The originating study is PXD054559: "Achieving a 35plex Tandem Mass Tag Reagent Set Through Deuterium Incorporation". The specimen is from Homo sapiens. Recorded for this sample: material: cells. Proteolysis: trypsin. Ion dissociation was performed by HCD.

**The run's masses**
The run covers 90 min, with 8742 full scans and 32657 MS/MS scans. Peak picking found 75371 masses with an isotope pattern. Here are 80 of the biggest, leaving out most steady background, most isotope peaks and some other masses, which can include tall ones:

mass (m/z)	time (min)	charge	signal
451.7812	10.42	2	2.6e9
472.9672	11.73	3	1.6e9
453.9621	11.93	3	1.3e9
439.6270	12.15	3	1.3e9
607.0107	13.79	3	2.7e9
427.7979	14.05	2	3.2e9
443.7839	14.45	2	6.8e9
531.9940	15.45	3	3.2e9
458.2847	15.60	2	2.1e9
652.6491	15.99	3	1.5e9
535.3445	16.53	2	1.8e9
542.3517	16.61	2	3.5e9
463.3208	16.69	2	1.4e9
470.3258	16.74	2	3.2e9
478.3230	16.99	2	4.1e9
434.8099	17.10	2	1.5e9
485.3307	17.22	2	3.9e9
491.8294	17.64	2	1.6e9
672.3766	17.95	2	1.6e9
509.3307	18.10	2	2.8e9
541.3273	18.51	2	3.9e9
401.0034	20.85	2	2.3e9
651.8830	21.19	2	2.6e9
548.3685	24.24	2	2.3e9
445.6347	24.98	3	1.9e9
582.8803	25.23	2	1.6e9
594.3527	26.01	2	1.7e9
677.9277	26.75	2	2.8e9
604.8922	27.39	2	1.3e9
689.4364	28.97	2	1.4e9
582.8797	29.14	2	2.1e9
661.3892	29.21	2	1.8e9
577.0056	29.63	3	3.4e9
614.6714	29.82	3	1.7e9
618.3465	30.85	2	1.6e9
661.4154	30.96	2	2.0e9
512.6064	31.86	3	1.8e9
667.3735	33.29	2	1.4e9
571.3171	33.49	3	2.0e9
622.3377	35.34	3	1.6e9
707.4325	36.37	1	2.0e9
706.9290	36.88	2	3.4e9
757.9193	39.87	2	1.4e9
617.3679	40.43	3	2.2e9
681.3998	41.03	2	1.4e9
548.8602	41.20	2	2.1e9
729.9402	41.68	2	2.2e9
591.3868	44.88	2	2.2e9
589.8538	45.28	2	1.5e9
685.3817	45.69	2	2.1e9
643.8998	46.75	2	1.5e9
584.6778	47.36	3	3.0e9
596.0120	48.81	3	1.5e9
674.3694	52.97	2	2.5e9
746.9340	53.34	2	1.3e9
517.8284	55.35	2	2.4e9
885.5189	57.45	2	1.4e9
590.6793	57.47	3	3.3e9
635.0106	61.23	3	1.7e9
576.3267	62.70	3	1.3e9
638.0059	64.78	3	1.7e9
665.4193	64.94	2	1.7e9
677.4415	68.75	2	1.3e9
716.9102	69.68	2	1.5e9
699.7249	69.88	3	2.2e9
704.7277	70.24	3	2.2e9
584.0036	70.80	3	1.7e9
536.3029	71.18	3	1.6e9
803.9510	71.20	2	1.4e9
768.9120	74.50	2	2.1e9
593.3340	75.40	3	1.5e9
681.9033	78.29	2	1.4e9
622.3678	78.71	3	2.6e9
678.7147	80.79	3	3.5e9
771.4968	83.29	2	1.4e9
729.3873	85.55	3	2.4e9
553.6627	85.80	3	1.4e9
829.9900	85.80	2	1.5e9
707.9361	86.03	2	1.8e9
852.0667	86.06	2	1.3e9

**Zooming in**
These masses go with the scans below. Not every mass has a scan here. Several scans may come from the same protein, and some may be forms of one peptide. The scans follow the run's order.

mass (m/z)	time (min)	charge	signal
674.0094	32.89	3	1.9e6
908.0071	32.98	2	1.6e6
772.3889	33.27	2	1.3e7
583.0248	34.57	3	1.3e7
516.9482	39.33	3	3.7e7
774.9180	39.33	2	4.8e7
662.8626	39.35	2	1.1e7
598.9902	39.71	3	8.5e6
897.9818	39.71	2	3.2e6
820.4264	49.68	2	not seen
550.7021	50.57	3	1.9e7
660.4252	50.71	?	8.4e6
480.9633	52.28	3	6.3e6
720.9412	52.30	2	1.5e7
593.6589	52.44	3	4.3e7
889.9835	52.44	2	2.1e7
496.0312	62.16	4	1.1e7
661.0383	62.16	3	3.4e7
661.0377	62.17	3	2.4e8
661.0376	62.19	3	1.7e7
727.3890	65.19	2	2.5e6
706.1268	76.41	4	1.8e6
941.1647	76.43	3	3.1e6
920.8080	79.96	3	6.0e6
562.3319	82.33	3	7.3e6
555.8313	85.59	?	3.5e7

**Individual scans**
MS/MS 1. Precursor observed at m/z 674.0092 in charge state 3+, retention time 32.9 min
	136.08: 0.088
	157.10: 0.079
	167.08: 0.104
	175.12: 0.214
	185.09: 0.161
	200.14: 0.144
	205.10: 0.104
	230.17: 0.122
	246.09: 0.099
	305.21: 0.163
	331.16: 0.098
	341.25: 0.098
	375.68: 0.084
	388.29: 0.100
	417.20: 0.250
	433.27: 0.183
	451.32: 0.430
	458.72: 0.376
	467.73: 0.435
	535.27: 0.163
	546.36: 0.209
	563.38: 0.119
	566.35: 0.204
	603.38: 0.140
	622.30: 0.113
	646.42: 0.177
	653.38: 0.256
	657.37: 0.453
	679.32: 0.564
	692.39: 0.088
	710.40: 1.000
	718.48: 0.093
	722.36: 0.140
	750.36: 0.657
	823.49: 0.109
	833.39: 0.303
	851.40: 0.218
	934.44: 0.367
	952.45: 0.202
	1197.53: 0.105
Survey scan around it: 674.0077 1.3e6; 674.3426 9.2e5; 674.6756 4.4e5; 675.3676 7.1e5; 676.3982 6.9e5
Identified fragments: 246.09 = internal MN | 305.21 = cleaved tag | 331.16 = internal GATT | 451.32 = y1 | 535.27 = b2 | 566.35 = y2 | 622.30 = b3 | 653.38 = y3 | 679.32 = b4 | 692.39 = y4-H2O | 710.40 = y4 | 722.36 = a5 | 750.36 = b5 | 823.49 = y5 | 833.39 = b6-H2O | 851.40 = b6 | 934.44 = b7-H2O | 952.45 = b7 | 1197.53 = b9
Leading candidate: (tmtpro)-DDSGATTMNIGSDK(tmtpro) [99%]
Source protein: Coiled-coil domain-containing protein 43 (CCDC43, Q96MW1)

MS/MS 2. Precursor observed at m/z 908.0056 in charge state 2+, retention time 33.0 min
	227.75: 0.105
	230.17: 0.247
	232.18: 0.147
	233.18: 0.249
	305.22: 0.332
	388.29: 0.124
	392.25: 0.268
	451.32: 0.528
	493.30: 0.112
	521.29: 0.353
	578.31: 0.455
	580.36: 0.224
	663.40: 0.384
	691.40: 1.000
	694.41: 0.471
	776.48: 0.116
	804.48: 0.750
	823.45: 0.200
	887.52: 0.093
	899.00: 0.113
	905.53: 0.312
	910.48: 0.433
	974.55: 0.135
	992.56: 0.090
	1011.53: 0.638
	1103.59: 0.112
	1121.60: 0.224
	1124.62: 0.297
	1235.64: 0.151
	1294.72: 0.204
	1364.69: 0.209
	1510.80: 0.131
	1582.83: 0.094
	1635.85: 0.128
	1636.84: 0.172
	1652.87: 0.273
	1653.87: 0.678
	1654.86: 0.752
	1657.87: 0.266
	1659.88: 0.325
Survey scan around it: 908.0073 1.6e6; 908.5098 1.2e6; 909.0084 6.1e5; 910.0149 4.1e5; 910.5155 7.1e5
Identified fragments: 305.22 = cleaved tag | 392.25 = b1 | 451.32 = y1 | 493.30 = a2 | 521.29 = b2 | 578.31 = b3 | 580.36 = y2 | 663.40 = a4 | 691.40 = b4 | 694.41 = y3 | 776.48 = a5 | 804.48 = b5 | 823.45 = y4 | 887.52 = b6-H2O | 899.00 = precursor-H2O^2+ | 905.53 = b6 | 910.48 = y5 | 974.55 = b7-H2O | 992.56 = b7 | 1011.53 = y6 | 1103.59 = b8-H2O | 1121.60 = b8 | 1124.62 = y7 | 1235.64 = b9 | 1294.72 = y9 | 1364.69 = b10
Leading candidate: (tmtpro)-SEGLITSENEK(tmtpro) [99%]
Source protein: Tyrosine-protein phosphatase non-receptor type 12 (PTPN12, Q05209)

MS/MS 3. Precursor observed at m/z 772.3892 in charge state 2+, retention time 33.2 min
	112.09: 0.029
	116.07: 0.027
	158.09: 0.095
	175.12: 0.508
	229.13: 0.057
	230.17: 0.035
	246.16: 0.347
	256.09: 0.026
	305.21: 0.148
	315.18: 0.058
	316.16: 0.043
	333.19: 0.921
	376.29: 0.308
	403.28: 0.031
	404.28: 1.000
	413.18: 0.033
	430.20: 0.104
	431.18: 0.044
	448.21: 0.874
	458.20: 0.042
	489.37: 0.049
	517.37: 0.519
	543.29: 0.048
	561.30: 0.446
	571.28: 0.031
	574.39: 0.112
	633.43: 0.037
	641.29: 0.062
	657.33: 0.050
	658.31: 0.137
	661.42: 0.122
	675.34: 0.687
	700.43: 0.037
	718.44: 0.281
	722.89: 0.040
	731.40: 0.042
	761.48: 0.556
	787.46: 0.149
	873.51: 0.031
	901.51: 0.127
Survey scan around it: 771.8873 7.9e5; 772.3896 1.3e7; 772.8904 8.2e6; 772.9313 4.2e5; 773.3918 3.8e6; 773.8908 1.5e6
Identified fragments: 112.09 = immonium R-NH3 | 158.09 = y1-NH3 | 175.12 = y1 | 229.13 = y2-NH3 | 246.16 = y2 | 305.21 = cleaved tag | 315.18 = y3-H2O | 316.16 = y3-NH3 | 333.19 = y3 | 376.29 = a1 | 404.28 = b1 | 430.20 = y4-H2O | 431.18 = y4-NH3 | 448.21 = y4 | 489.37 = a2 | 517.37 = b2 | 543.29 = y5-H2O | 561.30 = y5 | 574.39 = b3 | 633.43 = a4 | 657.33 = y6-H2O | 658.31 = y6-NH3 | 661.42 = b4 | 675.34 = y6 | 700.43 = b5-H2O | 718.44 = b5
Leading candidate: (tmtpro)-VIGSGC(triox)NLDSAR [90%]
Source protein: L-lactate dehydrogenase A chain (LDHA, P00338) (or a close relative)

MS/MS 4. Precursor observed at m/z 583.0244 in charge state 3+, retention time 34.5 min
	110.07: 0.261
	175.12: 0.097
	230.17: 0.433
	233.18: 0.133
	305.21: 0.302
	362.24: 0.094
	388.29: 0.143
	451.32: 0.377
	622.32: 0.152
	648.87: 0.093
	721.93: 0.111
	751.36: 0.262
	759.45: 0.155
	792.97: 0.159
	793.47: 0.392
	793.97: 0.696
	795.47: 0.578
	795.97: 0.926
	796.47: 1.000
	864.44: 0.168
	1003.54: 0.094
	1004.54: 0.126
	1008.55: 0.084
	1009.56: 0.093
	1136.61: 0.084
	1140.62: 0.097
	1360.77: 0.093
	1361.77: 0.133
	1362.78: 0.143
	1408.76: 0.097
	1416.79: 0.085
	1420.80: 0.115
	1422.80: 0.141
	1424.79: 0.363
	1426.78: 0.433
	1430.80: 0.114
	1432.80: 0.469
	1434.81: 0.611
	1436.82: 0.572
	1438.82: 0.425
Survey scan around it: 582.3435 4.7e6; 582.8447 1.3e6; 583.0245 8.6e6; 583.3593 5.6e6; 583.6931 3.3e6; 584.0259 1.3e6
Identified fragments: 305.21 = cleaved tag | 362.24 = b1 | 451.32 = y1 | 622.32 = b3 | 648.87 = b6^2+ | 751.36 = b4 | 864.44 = b5
Leading candidate: (tmtpro)-GMEELK(tmtpro)K(tmtpro) [90%]
Source protein: Transcription elongation regulator 1 (TCERG1, O14776)

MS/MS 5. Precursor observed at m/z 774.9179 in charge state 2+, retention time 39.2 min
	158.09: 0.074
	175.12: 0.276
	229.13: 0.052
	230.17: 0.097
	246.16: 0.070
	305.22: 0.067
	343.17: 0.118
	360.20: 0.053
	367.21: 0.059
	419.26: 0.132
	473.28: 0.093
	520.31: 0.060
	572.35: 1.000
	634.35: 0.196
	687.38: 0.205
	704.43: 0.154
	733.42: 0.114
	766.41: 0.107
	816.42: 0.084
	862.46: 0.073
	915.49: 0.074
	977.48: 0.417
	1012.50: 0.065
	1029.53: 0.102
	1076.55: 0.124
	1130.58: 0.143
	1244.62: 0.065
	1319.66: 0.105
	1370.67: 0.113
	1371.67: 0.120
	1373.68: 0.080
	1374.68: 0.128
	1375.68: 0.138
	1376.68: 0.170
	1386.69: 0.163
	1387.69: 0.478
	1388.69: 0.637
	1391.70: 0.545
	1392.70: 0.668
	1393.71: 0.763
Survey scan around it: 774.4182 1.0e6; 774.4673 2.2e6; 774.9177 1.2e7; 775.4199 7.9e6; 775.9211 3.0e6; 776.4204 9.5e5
Identified fragments: 158.09 = y1-NH3 | 175.12 = y1 | 229.13 = y2-NH3 | 246.16 = y2 | 305.22 = cleaved tag | 343.17 = y3-NH3 | 360.20 = y3 | 419.26 = b1 | 473.28 = y4 | 520.31 = b2 | 572.35 = y5 | 634.35 = b3 | 687.38 = y6 | 733.42 = b4 | 766.41 = precursor-NH3^2+ | 816.42 = y7 | 862.46 = b5 | 915.49 = y8 | 977.48 = b6 | 1012.50 = y9-NH3 | 1029.53 = y9 | 1076.55 = b7 | 1130.58 = y10
Leading candidate: (tmtpro)-NTNVEDVLNAR [99%]
Source protein: Coiled-coil domain-containing protein 43 (CCDC43, Q96MW1)

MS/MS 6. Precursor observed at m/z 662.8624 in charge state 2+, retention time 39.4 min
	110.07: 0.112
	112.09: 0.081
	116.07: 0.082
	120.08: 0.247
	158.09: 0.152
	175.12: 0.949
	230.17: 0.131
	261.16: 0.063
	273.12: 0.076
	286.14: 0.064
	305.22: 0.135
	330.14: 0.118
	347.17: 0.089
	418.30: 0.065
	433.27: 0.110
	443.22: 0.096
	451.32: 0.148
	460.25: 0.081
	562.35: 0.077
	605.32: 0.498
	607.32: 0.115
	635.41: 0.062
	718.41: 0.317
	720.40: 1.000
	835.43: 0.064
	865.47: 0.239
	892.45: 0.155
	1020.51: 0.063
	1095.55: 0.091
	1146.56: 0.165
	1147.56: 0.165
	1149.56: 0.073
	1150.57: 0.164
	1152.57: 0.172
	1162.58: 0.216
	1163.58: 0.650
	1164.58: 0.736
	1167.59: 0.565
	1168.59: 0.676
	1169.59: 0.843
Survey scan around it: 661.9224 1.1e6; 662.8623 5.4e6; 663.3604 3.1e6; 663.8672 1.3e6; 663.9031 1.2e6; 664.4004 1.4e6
Identified fragments: 112.09 = immonium R-NH3 | 120.08 = immonium F | 158.09 = y1-NH3 | 175.12 = y1 | 261.16 = internal IF | 273.12 = y2-NH3 | 286.14 = internal GDI | 305.22 = cleaved tag | 330.14 = y3-NH3 | 347.17 = y3 | 433.27 = b1 | 443.22 = y4-NH3 | 460.25 = y4 | 605.32 = b3 | 607.32 = y5 | 718.41 = b4 | 720.40 = y6 | 835.43 = y7 | 865.47 = b5 | 892.45 = y8
Leading candidate: (tmtpro)-QGDIFLGDR [99%]
Source protein: Lysine-specific demethylase 2A (KDM2A, Q9Y2K7)

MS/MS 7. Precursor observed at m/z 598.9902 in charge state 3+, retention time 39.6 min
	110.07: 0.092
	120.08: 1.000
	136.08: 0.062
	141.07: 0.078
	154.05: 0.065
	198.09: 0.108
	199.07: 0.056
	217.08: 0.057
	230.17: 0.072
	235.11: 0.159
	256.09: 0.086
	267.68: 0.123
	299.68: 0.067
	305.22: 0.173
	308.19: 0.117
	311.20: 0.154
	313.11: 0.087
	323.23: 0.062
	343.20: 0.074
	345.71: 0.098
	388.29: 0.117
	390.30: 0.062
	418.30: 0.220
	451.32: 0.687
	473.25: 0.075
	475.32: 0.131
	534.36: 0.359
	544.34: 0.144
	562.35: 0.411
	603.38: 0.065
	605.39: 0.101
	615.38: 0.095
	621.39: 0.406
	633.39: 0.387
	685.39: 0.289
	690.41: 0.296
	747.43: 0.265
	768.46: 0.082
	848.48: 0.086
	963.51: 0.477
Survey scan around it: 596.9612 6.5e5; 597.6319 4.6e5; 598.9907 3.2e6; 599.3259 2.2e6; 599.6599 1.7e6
Identified fragments: 120.08 = immonium F | 199.07 = internal TD-H2O | 217.08 = internal TD | 235.11 = internal FS | 267.68 = y2-CH4SO^2+ | 299.68 = y2^2+ | 305.22 = cleaved tag | 311.20 = y3-CH4SO^2+ | 343.20 = y3^2+ | 390.30 = a1 | 418.30 = b1 | 451.32 = y1 | 475.32 = b2 | 534.36 = a3 | 544.34 = b3-H2O | 562.35 = b3 | 605.39 = a4 | 615.38 = b4-H2O | 621.39 = y3-CH4SO | 633.39 = b4 | 685.39 = y3 | 690.41 = b5 | 747.43 = b6 | 768.46 = y4-CH4SO | 848.48 = b7 | 963.51 = b8
Leading candidate: (tmtpro)-LGSAGGTDFSM(ox)K(tmtpro) [99%]
Source protein: Protein unc-45 homolog A (UNC45A, Q9H3U1)

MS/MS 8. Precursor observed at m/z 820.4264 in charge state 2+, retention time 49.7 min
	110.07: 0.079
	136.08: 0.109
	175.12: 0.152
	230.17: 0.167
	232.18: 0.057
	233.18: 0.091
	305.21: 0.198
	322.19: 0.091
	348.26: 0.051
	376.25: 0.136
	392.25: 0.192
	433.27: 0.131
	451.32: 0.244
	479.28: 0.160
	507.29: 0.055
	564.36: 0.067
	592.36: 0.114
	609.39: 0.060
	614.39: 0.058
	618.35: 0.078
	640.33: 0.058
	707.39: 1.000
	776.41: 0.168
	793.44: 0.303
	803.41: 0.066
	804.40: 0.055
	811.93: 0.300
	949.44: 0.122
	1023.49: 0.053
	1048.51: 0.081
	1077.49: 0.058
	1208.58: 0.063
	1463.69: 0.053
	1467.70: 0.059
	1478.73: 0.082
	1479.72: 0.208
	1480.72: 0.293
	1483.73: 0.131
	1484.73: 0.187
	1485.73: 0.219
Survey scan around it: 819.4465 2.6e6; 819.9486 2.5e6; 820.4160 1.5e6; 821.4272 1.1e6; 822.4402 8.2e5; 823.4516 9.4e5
Identified fragments: 175.12 = y1 | 305.21 = cleaved tag | 322.19 = y2 | 433.27 = b1 | 618.35 = b3
Leading candidate: (tmtpro)-QNAPMTLEEFR [65%] / (tmtpro)-SSSPNSPLPM(ox)FR [10%] / other [25%]
Different peptides fit this precursor.
Source protein: Golgi-specific brefeldin A-resistance guanine nucleotide exchange factor 1 (GBF1, Q92538), if the peptide is right

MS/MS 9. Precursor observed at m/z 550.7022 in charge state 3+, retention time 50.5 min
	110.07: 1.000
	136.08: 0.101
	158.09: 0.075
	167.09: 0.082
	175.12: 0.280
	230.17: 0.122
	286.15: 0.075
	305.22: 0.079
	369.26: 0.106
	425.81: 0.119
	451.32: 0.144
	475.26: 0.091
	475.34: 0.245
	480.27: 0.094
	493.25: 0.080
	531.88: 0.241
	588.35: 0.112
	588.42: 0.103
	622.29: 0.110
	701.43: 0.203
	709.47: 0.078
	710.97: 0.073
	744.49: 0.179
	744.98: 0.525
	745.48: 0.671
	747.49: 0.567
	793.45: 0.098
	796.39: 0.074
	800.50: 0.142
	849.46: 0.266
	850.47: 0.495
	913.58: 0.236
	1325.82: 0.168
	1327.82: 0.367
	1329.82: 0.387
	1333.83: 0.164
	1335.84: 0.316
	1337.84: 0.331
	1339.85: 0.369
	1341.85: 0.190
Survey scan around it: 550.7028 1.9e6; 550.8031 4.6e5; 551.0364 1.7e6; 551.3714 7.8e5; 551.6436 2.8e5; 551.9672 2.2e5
Identified fragments: 158.09 = y1-NH3 | 175.12 = y1 | 286.15 = y3-NH3 | 305.22 = cleaved tag | 369.26 = b1^2+ | 425.81 = b2^2+ | 475.26 = y5 | 475.34 = b3^2+ | 531.88 = b4^2+ | 588.35 = y6 | 588.42 = b5^2+ | 701.43 = y7 | 800.50 = y8 | 913.58 = y9
Leading candidate: (tmtpro)-K(tmtpro)LVIITAGAR [99%]
Source protein: L-lactate dehydrogenase A chain (LDHA, P00338)

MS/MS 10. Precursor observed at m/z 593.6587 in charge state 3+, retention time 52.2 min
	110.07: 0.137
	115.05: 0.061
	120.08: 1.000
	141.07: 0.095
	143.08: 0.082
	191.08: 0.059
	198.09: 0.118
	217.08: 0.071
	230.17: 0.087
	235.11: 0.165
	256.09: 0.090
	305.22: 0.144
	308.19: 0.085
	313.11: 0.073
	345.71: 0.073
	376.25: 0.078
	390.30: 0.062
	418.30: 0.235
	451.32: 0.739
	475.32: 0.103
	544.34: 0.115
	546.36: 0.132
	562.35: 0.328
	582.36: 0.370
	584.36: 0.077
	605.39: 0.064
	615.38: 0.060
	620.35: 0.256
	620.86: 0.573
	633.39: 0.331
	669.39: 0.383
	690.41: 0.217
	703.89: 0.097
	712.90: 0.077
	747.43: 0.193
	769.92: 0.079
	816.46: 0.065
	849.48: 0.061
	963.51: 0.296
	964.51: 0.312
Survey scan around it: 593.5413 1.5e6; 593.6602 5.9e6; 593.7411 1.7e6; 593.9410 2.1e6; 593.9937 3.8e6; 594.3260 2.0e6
Compared with scan 7, this peptide measures about 15.99 Da lighter. Shared peaks include that scan's b1, b2, b3, b4, b5, b6, b8 and y1. Shifted by that mass: scan 7's y3 to 669.39.
Identified fragments: 115.05 = internal GG | 120.08 = immonium F | 217.08 = internal TD | 235.11 = internal FS | 305.22 = cleaved tag | 390.30 = a1 | 418.30 = b1 | 451.32 = y1 | 475.32 = b2 | 544.34 = b3-H2O | 562.35 = b3 | 582.36 = y2 | 605.39 = a4 | 615.38 = b4-H2O | 633.39 = b4 | 669.39 = y3 | 690.41 = b5 | 747.43 = b6 | 816.46 = y4 | 963.51 = b8 | 964.51 = b8 isotope
Leading candidate: (tmtpro)-LGSAGGTDFSMK(tmtpro) [99%]
Source protein: Protein unc-45 homolog A (UNC45A, Q9H3U1)

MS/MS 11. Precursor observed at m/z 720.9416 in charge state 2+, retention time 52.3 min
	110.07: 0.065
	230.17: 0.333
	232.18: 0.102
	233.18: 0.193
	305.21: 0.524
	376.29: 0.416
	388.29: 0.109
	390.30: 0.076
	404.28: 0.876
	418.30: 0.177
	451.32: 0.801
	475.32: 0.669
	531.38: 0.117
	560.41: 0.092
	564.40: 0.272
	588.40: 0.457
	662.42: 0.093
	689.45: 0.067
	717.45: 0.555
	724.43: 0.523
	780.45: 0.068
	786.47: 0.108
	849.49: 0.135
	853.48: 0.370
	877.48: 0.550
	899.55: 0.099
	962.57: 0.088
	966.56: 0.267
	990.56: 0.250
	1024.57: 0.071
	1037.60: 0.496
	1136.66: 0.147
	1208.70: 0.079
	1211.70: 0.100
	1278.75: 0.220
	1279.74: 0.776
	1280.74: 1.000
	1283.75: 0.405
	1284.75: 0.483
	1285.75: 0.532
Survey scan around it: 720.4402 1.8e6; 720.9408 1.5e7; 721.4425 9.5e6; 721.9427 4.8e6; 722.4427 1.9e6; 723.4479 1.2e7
Identified fragments: 305.21 = cleaved tag | 376.29 = a1 | 404.28 = b1 | 451.32 = y1 | 475.32 = b2 | 560.41 = a3 | 564.40 = y2 | 588.40 = b3 | 689.45 = a4 | 717.45 = b4 | 724.43 = y3 | 849.49 = a5 | 853.48 = y4 | 877.48 = b5 | 962.57 = a6 | 966.56 = y5 | 990.56 = b6 | 1037.60 = y6
Leading candidate: (tmtpro)-VALEC(cam)IK(tmtpro) [99%]
Source protein: Golgi-specific brefeldin A-resistance guanine nucleotide exchange factor 1 (GBF1, Q92538)

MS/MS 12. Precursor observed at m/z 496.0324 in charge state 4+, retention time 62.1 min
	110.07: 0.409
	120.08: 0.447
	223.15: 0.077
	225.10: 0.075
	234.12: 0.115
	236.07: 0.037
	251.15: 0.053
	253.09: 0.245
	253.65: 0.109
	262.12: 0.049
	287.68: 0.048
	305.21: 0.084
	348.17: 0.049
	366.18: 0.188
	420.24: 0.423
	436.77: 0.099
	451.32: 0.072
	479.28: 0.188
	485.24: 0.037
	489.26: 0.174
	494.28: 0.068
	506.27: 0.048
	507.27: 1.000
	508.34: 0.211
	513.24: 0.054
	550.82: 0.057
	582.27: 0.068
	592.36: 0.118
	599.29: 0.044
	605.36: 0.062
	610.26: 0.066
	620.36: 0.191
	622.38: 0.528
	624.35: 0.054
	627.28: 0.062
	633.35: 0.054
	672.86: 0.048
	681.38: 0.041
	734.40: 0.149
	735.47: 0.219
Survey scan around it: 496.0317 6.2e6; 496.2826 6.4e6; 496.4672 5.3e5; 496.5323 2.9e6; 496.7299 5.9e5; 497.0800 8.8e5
Identified fragments: 110.07 = immonium H | 120.08 = immonium F | 223.15 = internal HI-CO | 225.10 = internal DH-CO | 234.12 = internal NF-CO | 251.15 = internal HI | 253.09 = internal DH | 262.12 = internal NF | 305.21 = cleaved tag | 366.18 = internal LDH | 420.24 = b1 | 436.77 = y5^2+ | 451.32 = y1 | 479.28 = a2 | 489.26 = b2-H2O | 494.28 = y6^2+ | 507.27 = b2 | 508.34 = y2 | 513.24 = internal FLDH | 550.82 = y7^2+ | 592.36 = a3 | 605.36 = y3-NH3 | 620.36 = b3 | 622.38 = y3 | 624.35 = y8^2+ | 672.86 = y9-NH3^2+ | 681.38 = y9^2+ | 734.40 = b4 | 735.47 = y4
Leading candidate: (tmtpro)-DSINFLDHINGK(tmtpro) [99%]
Source protein: Zinc finger matrin-type protein 2 (ZMAT2, Q96NC0)

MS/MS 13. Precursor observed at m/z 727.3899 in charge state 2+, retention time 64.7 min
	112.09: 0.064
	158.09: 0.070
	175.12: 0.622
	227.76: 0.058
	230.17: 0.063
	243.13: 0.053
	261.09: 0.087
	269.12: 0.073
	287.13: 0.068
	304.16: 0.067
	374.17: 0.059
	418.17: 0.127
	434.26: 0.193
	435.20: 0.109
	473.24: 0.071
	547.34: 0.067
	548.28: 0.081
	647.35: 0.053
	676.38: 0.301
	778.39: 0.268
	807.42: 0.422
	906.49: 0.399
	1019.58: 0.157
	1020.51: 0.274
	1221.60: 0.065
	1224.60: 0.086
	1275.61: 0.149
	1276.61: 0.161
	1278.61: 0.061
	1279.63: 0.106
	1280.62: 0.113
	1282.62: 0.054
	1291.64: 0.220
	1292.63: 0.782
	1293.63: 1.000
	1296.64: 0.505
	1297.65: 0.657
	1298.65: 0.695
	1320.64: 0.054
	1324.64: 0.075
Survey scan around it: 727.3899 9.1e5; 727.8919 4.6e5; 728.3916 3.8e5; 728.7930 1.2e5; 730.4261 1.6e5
Identified fragments: 112.09 = immonium R-NH3 | 158.09 = y1-NH3 | 175.12 = y1 | 287.13 = y2-NH3 | 304.16 = y2 | 374.17 = internal IEM | 418.17 = y3-NH3 | 434.26 = b1 | 435.20 = y3 | 473.24 = internal IEMV | 547.34 = b2 | 548.28 = y4 | 647.35 = y5 | 676.38 = b3 | 778.39 = y6 | 807.42 = b4 | 906.49 = b5 | 1019.58 = b6 | 1020.51 = y8
Leading candidate: (tmtpro)-EIEMVIMER [99%]
Source protein: Protein CLEC16A (CLEC16A, Q2KHT3)

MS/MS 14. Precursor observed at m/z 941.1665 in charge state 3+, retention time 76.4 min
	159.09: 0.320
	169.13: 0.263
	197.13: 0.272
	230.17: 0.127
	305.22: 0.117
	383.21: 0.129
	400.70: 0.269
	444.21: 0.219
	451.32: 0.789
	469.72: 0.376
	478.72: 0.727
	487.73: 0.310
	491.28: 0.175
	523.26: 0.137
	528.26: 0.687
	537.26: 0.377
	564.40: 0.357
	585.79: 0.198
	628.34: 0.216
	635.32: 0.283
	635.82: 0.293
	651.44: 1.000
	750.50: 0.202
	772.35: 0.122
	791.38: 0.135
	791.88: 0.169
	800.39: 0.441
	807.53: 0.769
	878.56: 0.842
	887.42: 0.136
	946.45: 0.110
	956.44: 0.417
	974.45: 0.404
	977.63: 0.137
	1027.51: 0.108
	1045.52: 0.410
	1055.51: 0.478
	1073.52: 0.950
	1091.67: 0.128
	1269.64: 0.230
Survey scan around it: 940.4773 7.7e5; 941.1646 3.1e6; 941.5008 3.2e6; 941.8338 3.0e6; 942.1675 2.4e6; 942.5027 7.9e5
Identified fragments: 159.09 = immonium W | 169.13 = internal VP-CO | 197.13 = internal VP | 305.22 = cleaved tag | 383.21 = internal PVW | 400.70 = b5^2+ | 444.21 = b6^2+ | 451.32 = y1 | 478.72 = b7-H2O^2+ | 487.73 = b7^2+ | 491.28 = b2 | 528.26 = b8-H2O^2+ | 537.26 = b8^2+ | 564.40 = y2 | 585.79 = b9^2+ | 628.34 = b3 | 635.32 = b10^2+ | 635.82 = b10^2+ isotope | 651.44 = y3 | 750.50 = y4 | 791.38 = b13-H2O^2+ | 791.88 = b13-H2O^2+ isotope | 800.39 = b5 | 807.53 = y5 | 878.56 = y6 | 887.42 = b6 | 946.45 = a7 | 956.44 = b7-H2O | 974.45 = b7 | 977.63 = y7 | 1045.52 = a8 | 1055.51 = b8-H2O | 1073.52 = b8 | 1091.67 = y8 | 1269.64 = b10
Leading candidate: (tmtpro)-GEHGDSSVPVWSGMNVAGVSLK(tmtpro) [99%]
Source protein: L-lactate dehydrogenase A chain (LDHA, P00338)

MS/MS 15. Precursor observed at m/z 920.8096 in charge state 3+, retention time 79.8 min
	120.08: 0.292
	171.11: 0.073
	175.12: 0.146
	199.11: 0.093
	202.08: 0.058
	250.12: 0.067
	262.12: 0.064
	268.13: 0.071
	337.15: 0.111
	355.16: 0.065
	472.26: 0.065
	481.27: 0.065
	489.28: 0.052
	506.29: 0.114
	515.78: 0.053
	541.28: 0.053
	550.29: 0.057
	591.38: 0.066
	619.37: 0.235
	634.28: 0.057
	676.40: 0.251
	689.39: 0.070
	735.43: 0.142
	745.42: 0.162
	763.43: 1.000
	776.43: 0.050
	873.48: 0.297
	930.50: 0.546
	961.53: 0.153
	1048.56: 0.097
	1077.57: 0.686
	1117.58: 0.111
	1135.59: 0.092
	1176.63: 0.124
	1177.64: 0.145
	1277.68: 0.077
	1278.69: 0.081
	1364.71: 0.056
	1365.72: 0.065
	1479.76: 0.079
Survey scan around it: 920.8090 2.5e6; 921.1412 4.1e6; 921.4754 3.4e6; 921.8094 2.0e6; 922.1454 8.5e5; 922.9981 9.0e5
Identified fragments: 120.08 = immonium F | 171.11 = internal GL | 175.12 = y1 | 199.11 = internal PT | 202.08 = internal NS | 262.12 = internal FN | 489.28 = y4 | 506.29 = b3 | 591.38 = a4 | 619.37 = b4 | 634.28 = internal PTSSFN | 676.40 = b5 | 689.39 = y6 | 735.43 = a6 | 745.42 = b6-H2O | 763.43 = b6 | 776.43 = y7 | 873.48 = y8 | 930.50 = y9 | 961.53 = b8 | 1048.56 = b9 | 1077.57 = y10 | 1117.58 = b10-H2O | 1135.59 = b10 | 1176.63 = y11 | 1177.64 = y11 isotope | 1277.68 = y12 | 1278.69 = y12 isotope | 1364.71 = y13 | 1365.72 = y13 isotope
Leading candidate: (tmtpro)-GSGLGSPTSSFNSTVFGPSSLNSLR [99%]
Source protein: Forkhead box protein O3 (FOXO3, O43524)

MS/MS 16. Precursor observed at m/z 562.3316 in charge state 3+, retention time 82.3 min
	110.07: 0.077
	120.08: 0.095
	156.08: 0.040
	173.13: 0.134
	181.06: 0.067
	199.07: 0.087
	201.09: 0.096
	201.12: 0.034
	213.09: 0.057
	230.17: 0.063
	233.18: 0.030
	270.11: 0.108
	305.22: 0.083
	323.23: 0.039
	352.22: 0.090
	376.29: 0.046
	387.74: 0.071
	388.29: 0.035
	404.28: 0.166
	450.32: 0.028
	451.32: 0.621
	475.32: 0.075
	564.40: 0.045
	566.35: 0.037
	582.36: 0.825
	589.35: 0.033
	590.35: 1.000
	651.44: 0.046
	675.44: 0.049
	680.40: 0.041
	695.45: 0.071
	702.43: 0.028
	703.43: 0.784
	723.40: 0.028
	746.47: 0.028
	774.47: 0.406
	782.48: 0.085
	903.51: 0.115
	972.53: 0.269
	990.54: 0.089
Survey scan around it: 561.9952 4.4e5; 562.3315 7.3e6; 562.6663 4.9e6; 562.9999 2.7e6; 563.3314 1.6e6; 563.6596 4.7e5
Identified fragments: 173.13 = internal SI-CO | 201.09 = internal AE | 201.12 = internal SI | 305.22 = cleaved tag | 376.29 = a1 | 404.28 = b1 | 451.32 = y1 | 475.32 = b2 | 582.36 = y2 | 590.35 = b3 | 675.44 = a4 | 695.45 = y3 | 703.43 = b4 | 746.47 = a5 | 774.47 = b5 | 782.48 = y4 | 903.51 = b6 | 972.53 = b7-H2O | 990.54 = b7
Leading candidate: (tmtpro)-VADLAESIMK(tmtpro) [99%]
Source protein: L-lactate dehydrogenase A chain (LDHA, P00338)

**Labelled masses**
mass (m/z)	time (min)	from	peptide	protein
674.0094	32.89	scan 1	(tmtpro)-DDSGATTMNIGSDK(tmtpro)	CCDC43
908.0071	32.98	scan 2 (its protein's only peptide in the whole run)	(tmtpro)-SEGLITSENEK(tmtpro)	PTPN12 (rests on one peptide)
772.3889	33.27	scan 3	(tmtpro)-VIGSGC(triox)NLDSAR	LDHA (or a close relative)
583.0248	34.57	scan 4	(tmtpro)-GMEELK(tmtpro)K(tmtpro)	TCERG1
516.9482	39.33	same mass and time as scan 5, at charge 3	(tmtpro)-NTNVEDVLNAR	CCDC43
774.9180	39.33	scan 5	(tmtpro)-NTNVEDVLNAR	CCDC43
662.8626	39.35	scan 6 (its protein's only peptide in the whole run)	(tmtpro)-QGDIFLGDR	KDM2A (rests on one peptide)
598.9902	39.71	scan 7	(tmtpro)-LGSAGGTDFSM(ox)K(tmtpro)	UNC45A
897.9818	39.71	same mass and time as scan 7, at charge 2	(tmtpro)-LGSAGGTDFSM(ox)K(tmtpro)	UNC45A
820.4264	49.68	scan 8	(tmtpro)-QNAPMTLEEFR (uncertain)	GBF1, if the peptide is right
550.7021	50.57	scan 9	(tmtpro)-K(tmtpro)LVIITAGAR	LDHA
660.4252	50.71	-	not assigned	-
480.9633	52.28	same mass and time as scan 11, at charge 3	(tmtpro)-VALEC(cam)IK(tmtpro)	GBF1
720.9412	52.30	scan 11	(tmtpro)-VALEC(cam)IK(tmtpro)	GBF1
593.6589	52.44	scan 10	(tmtpro)-LGSAGGTDFSMK(tmtpro)	UNC45A
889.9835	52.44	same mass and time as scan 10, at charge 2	(tmtpro)-LGSAGGTDFSMK(tmtpro)	UNC45A
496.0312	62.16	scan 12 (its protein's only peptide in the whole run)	(tmtpro)-DSINFLDHINGK(tmtpro)	ZMAT2 (rests on one peptide)
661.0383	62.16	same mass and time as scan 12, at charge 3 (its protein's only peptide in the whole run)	(tmtpro)-DSINFLDHINGK(tmtpro)	ZMAT2 (rests on one peptide)
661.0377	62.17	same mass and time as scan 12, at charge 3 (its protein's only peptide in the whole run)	(tmtpro)-DSINFLDHINGK(tmtpro)	ZMAT2 (rests on one peptide)
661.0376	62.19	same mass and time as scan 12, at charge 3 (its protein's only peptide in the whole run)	(tmtpro)-DSINFLDHINGK(tmtpro)	ZMAT2 (rests on one peptide)
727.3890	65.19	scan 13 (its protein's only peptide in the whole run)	(tmtpro)-EIEMVIMER	CLEC16A (rests on one peptide)
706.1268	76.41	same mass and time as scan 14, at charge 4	(tmtpro)-GEHGDSSVPVWSGMNVAGVSLK(tmtpro)	LDHA
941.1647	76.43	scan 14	(tmtpro)-GEHGDSSVPVWSGMNVAGVSLK(tmtpro)	LDHA
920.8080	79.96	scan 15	(tmtpro)-GSGLGSPTSSFNSTVFGPSSLNSLR	FOXO3
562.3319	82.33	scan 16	(tmtpro)-VADLAESIMK(tmtpro)	LDHA
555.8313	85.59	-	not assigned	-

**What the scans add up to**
- Scans 1 and 5: 2 peptides of Coiled-coil domain-containing protein 43 (CCDC43, Q96MW1). These scans cover residues 149-162 and 167-177 of its 224 residues.
- Scans 3, 9, 14 and 16: 4 peptides of L-lactate dehydrogenase A chain (LDHA, P00338). These scans cover residues 90-99, 158-169, 191-212 and 256-265 of its 332 residues. 1 of the peptides could also come from a close relative.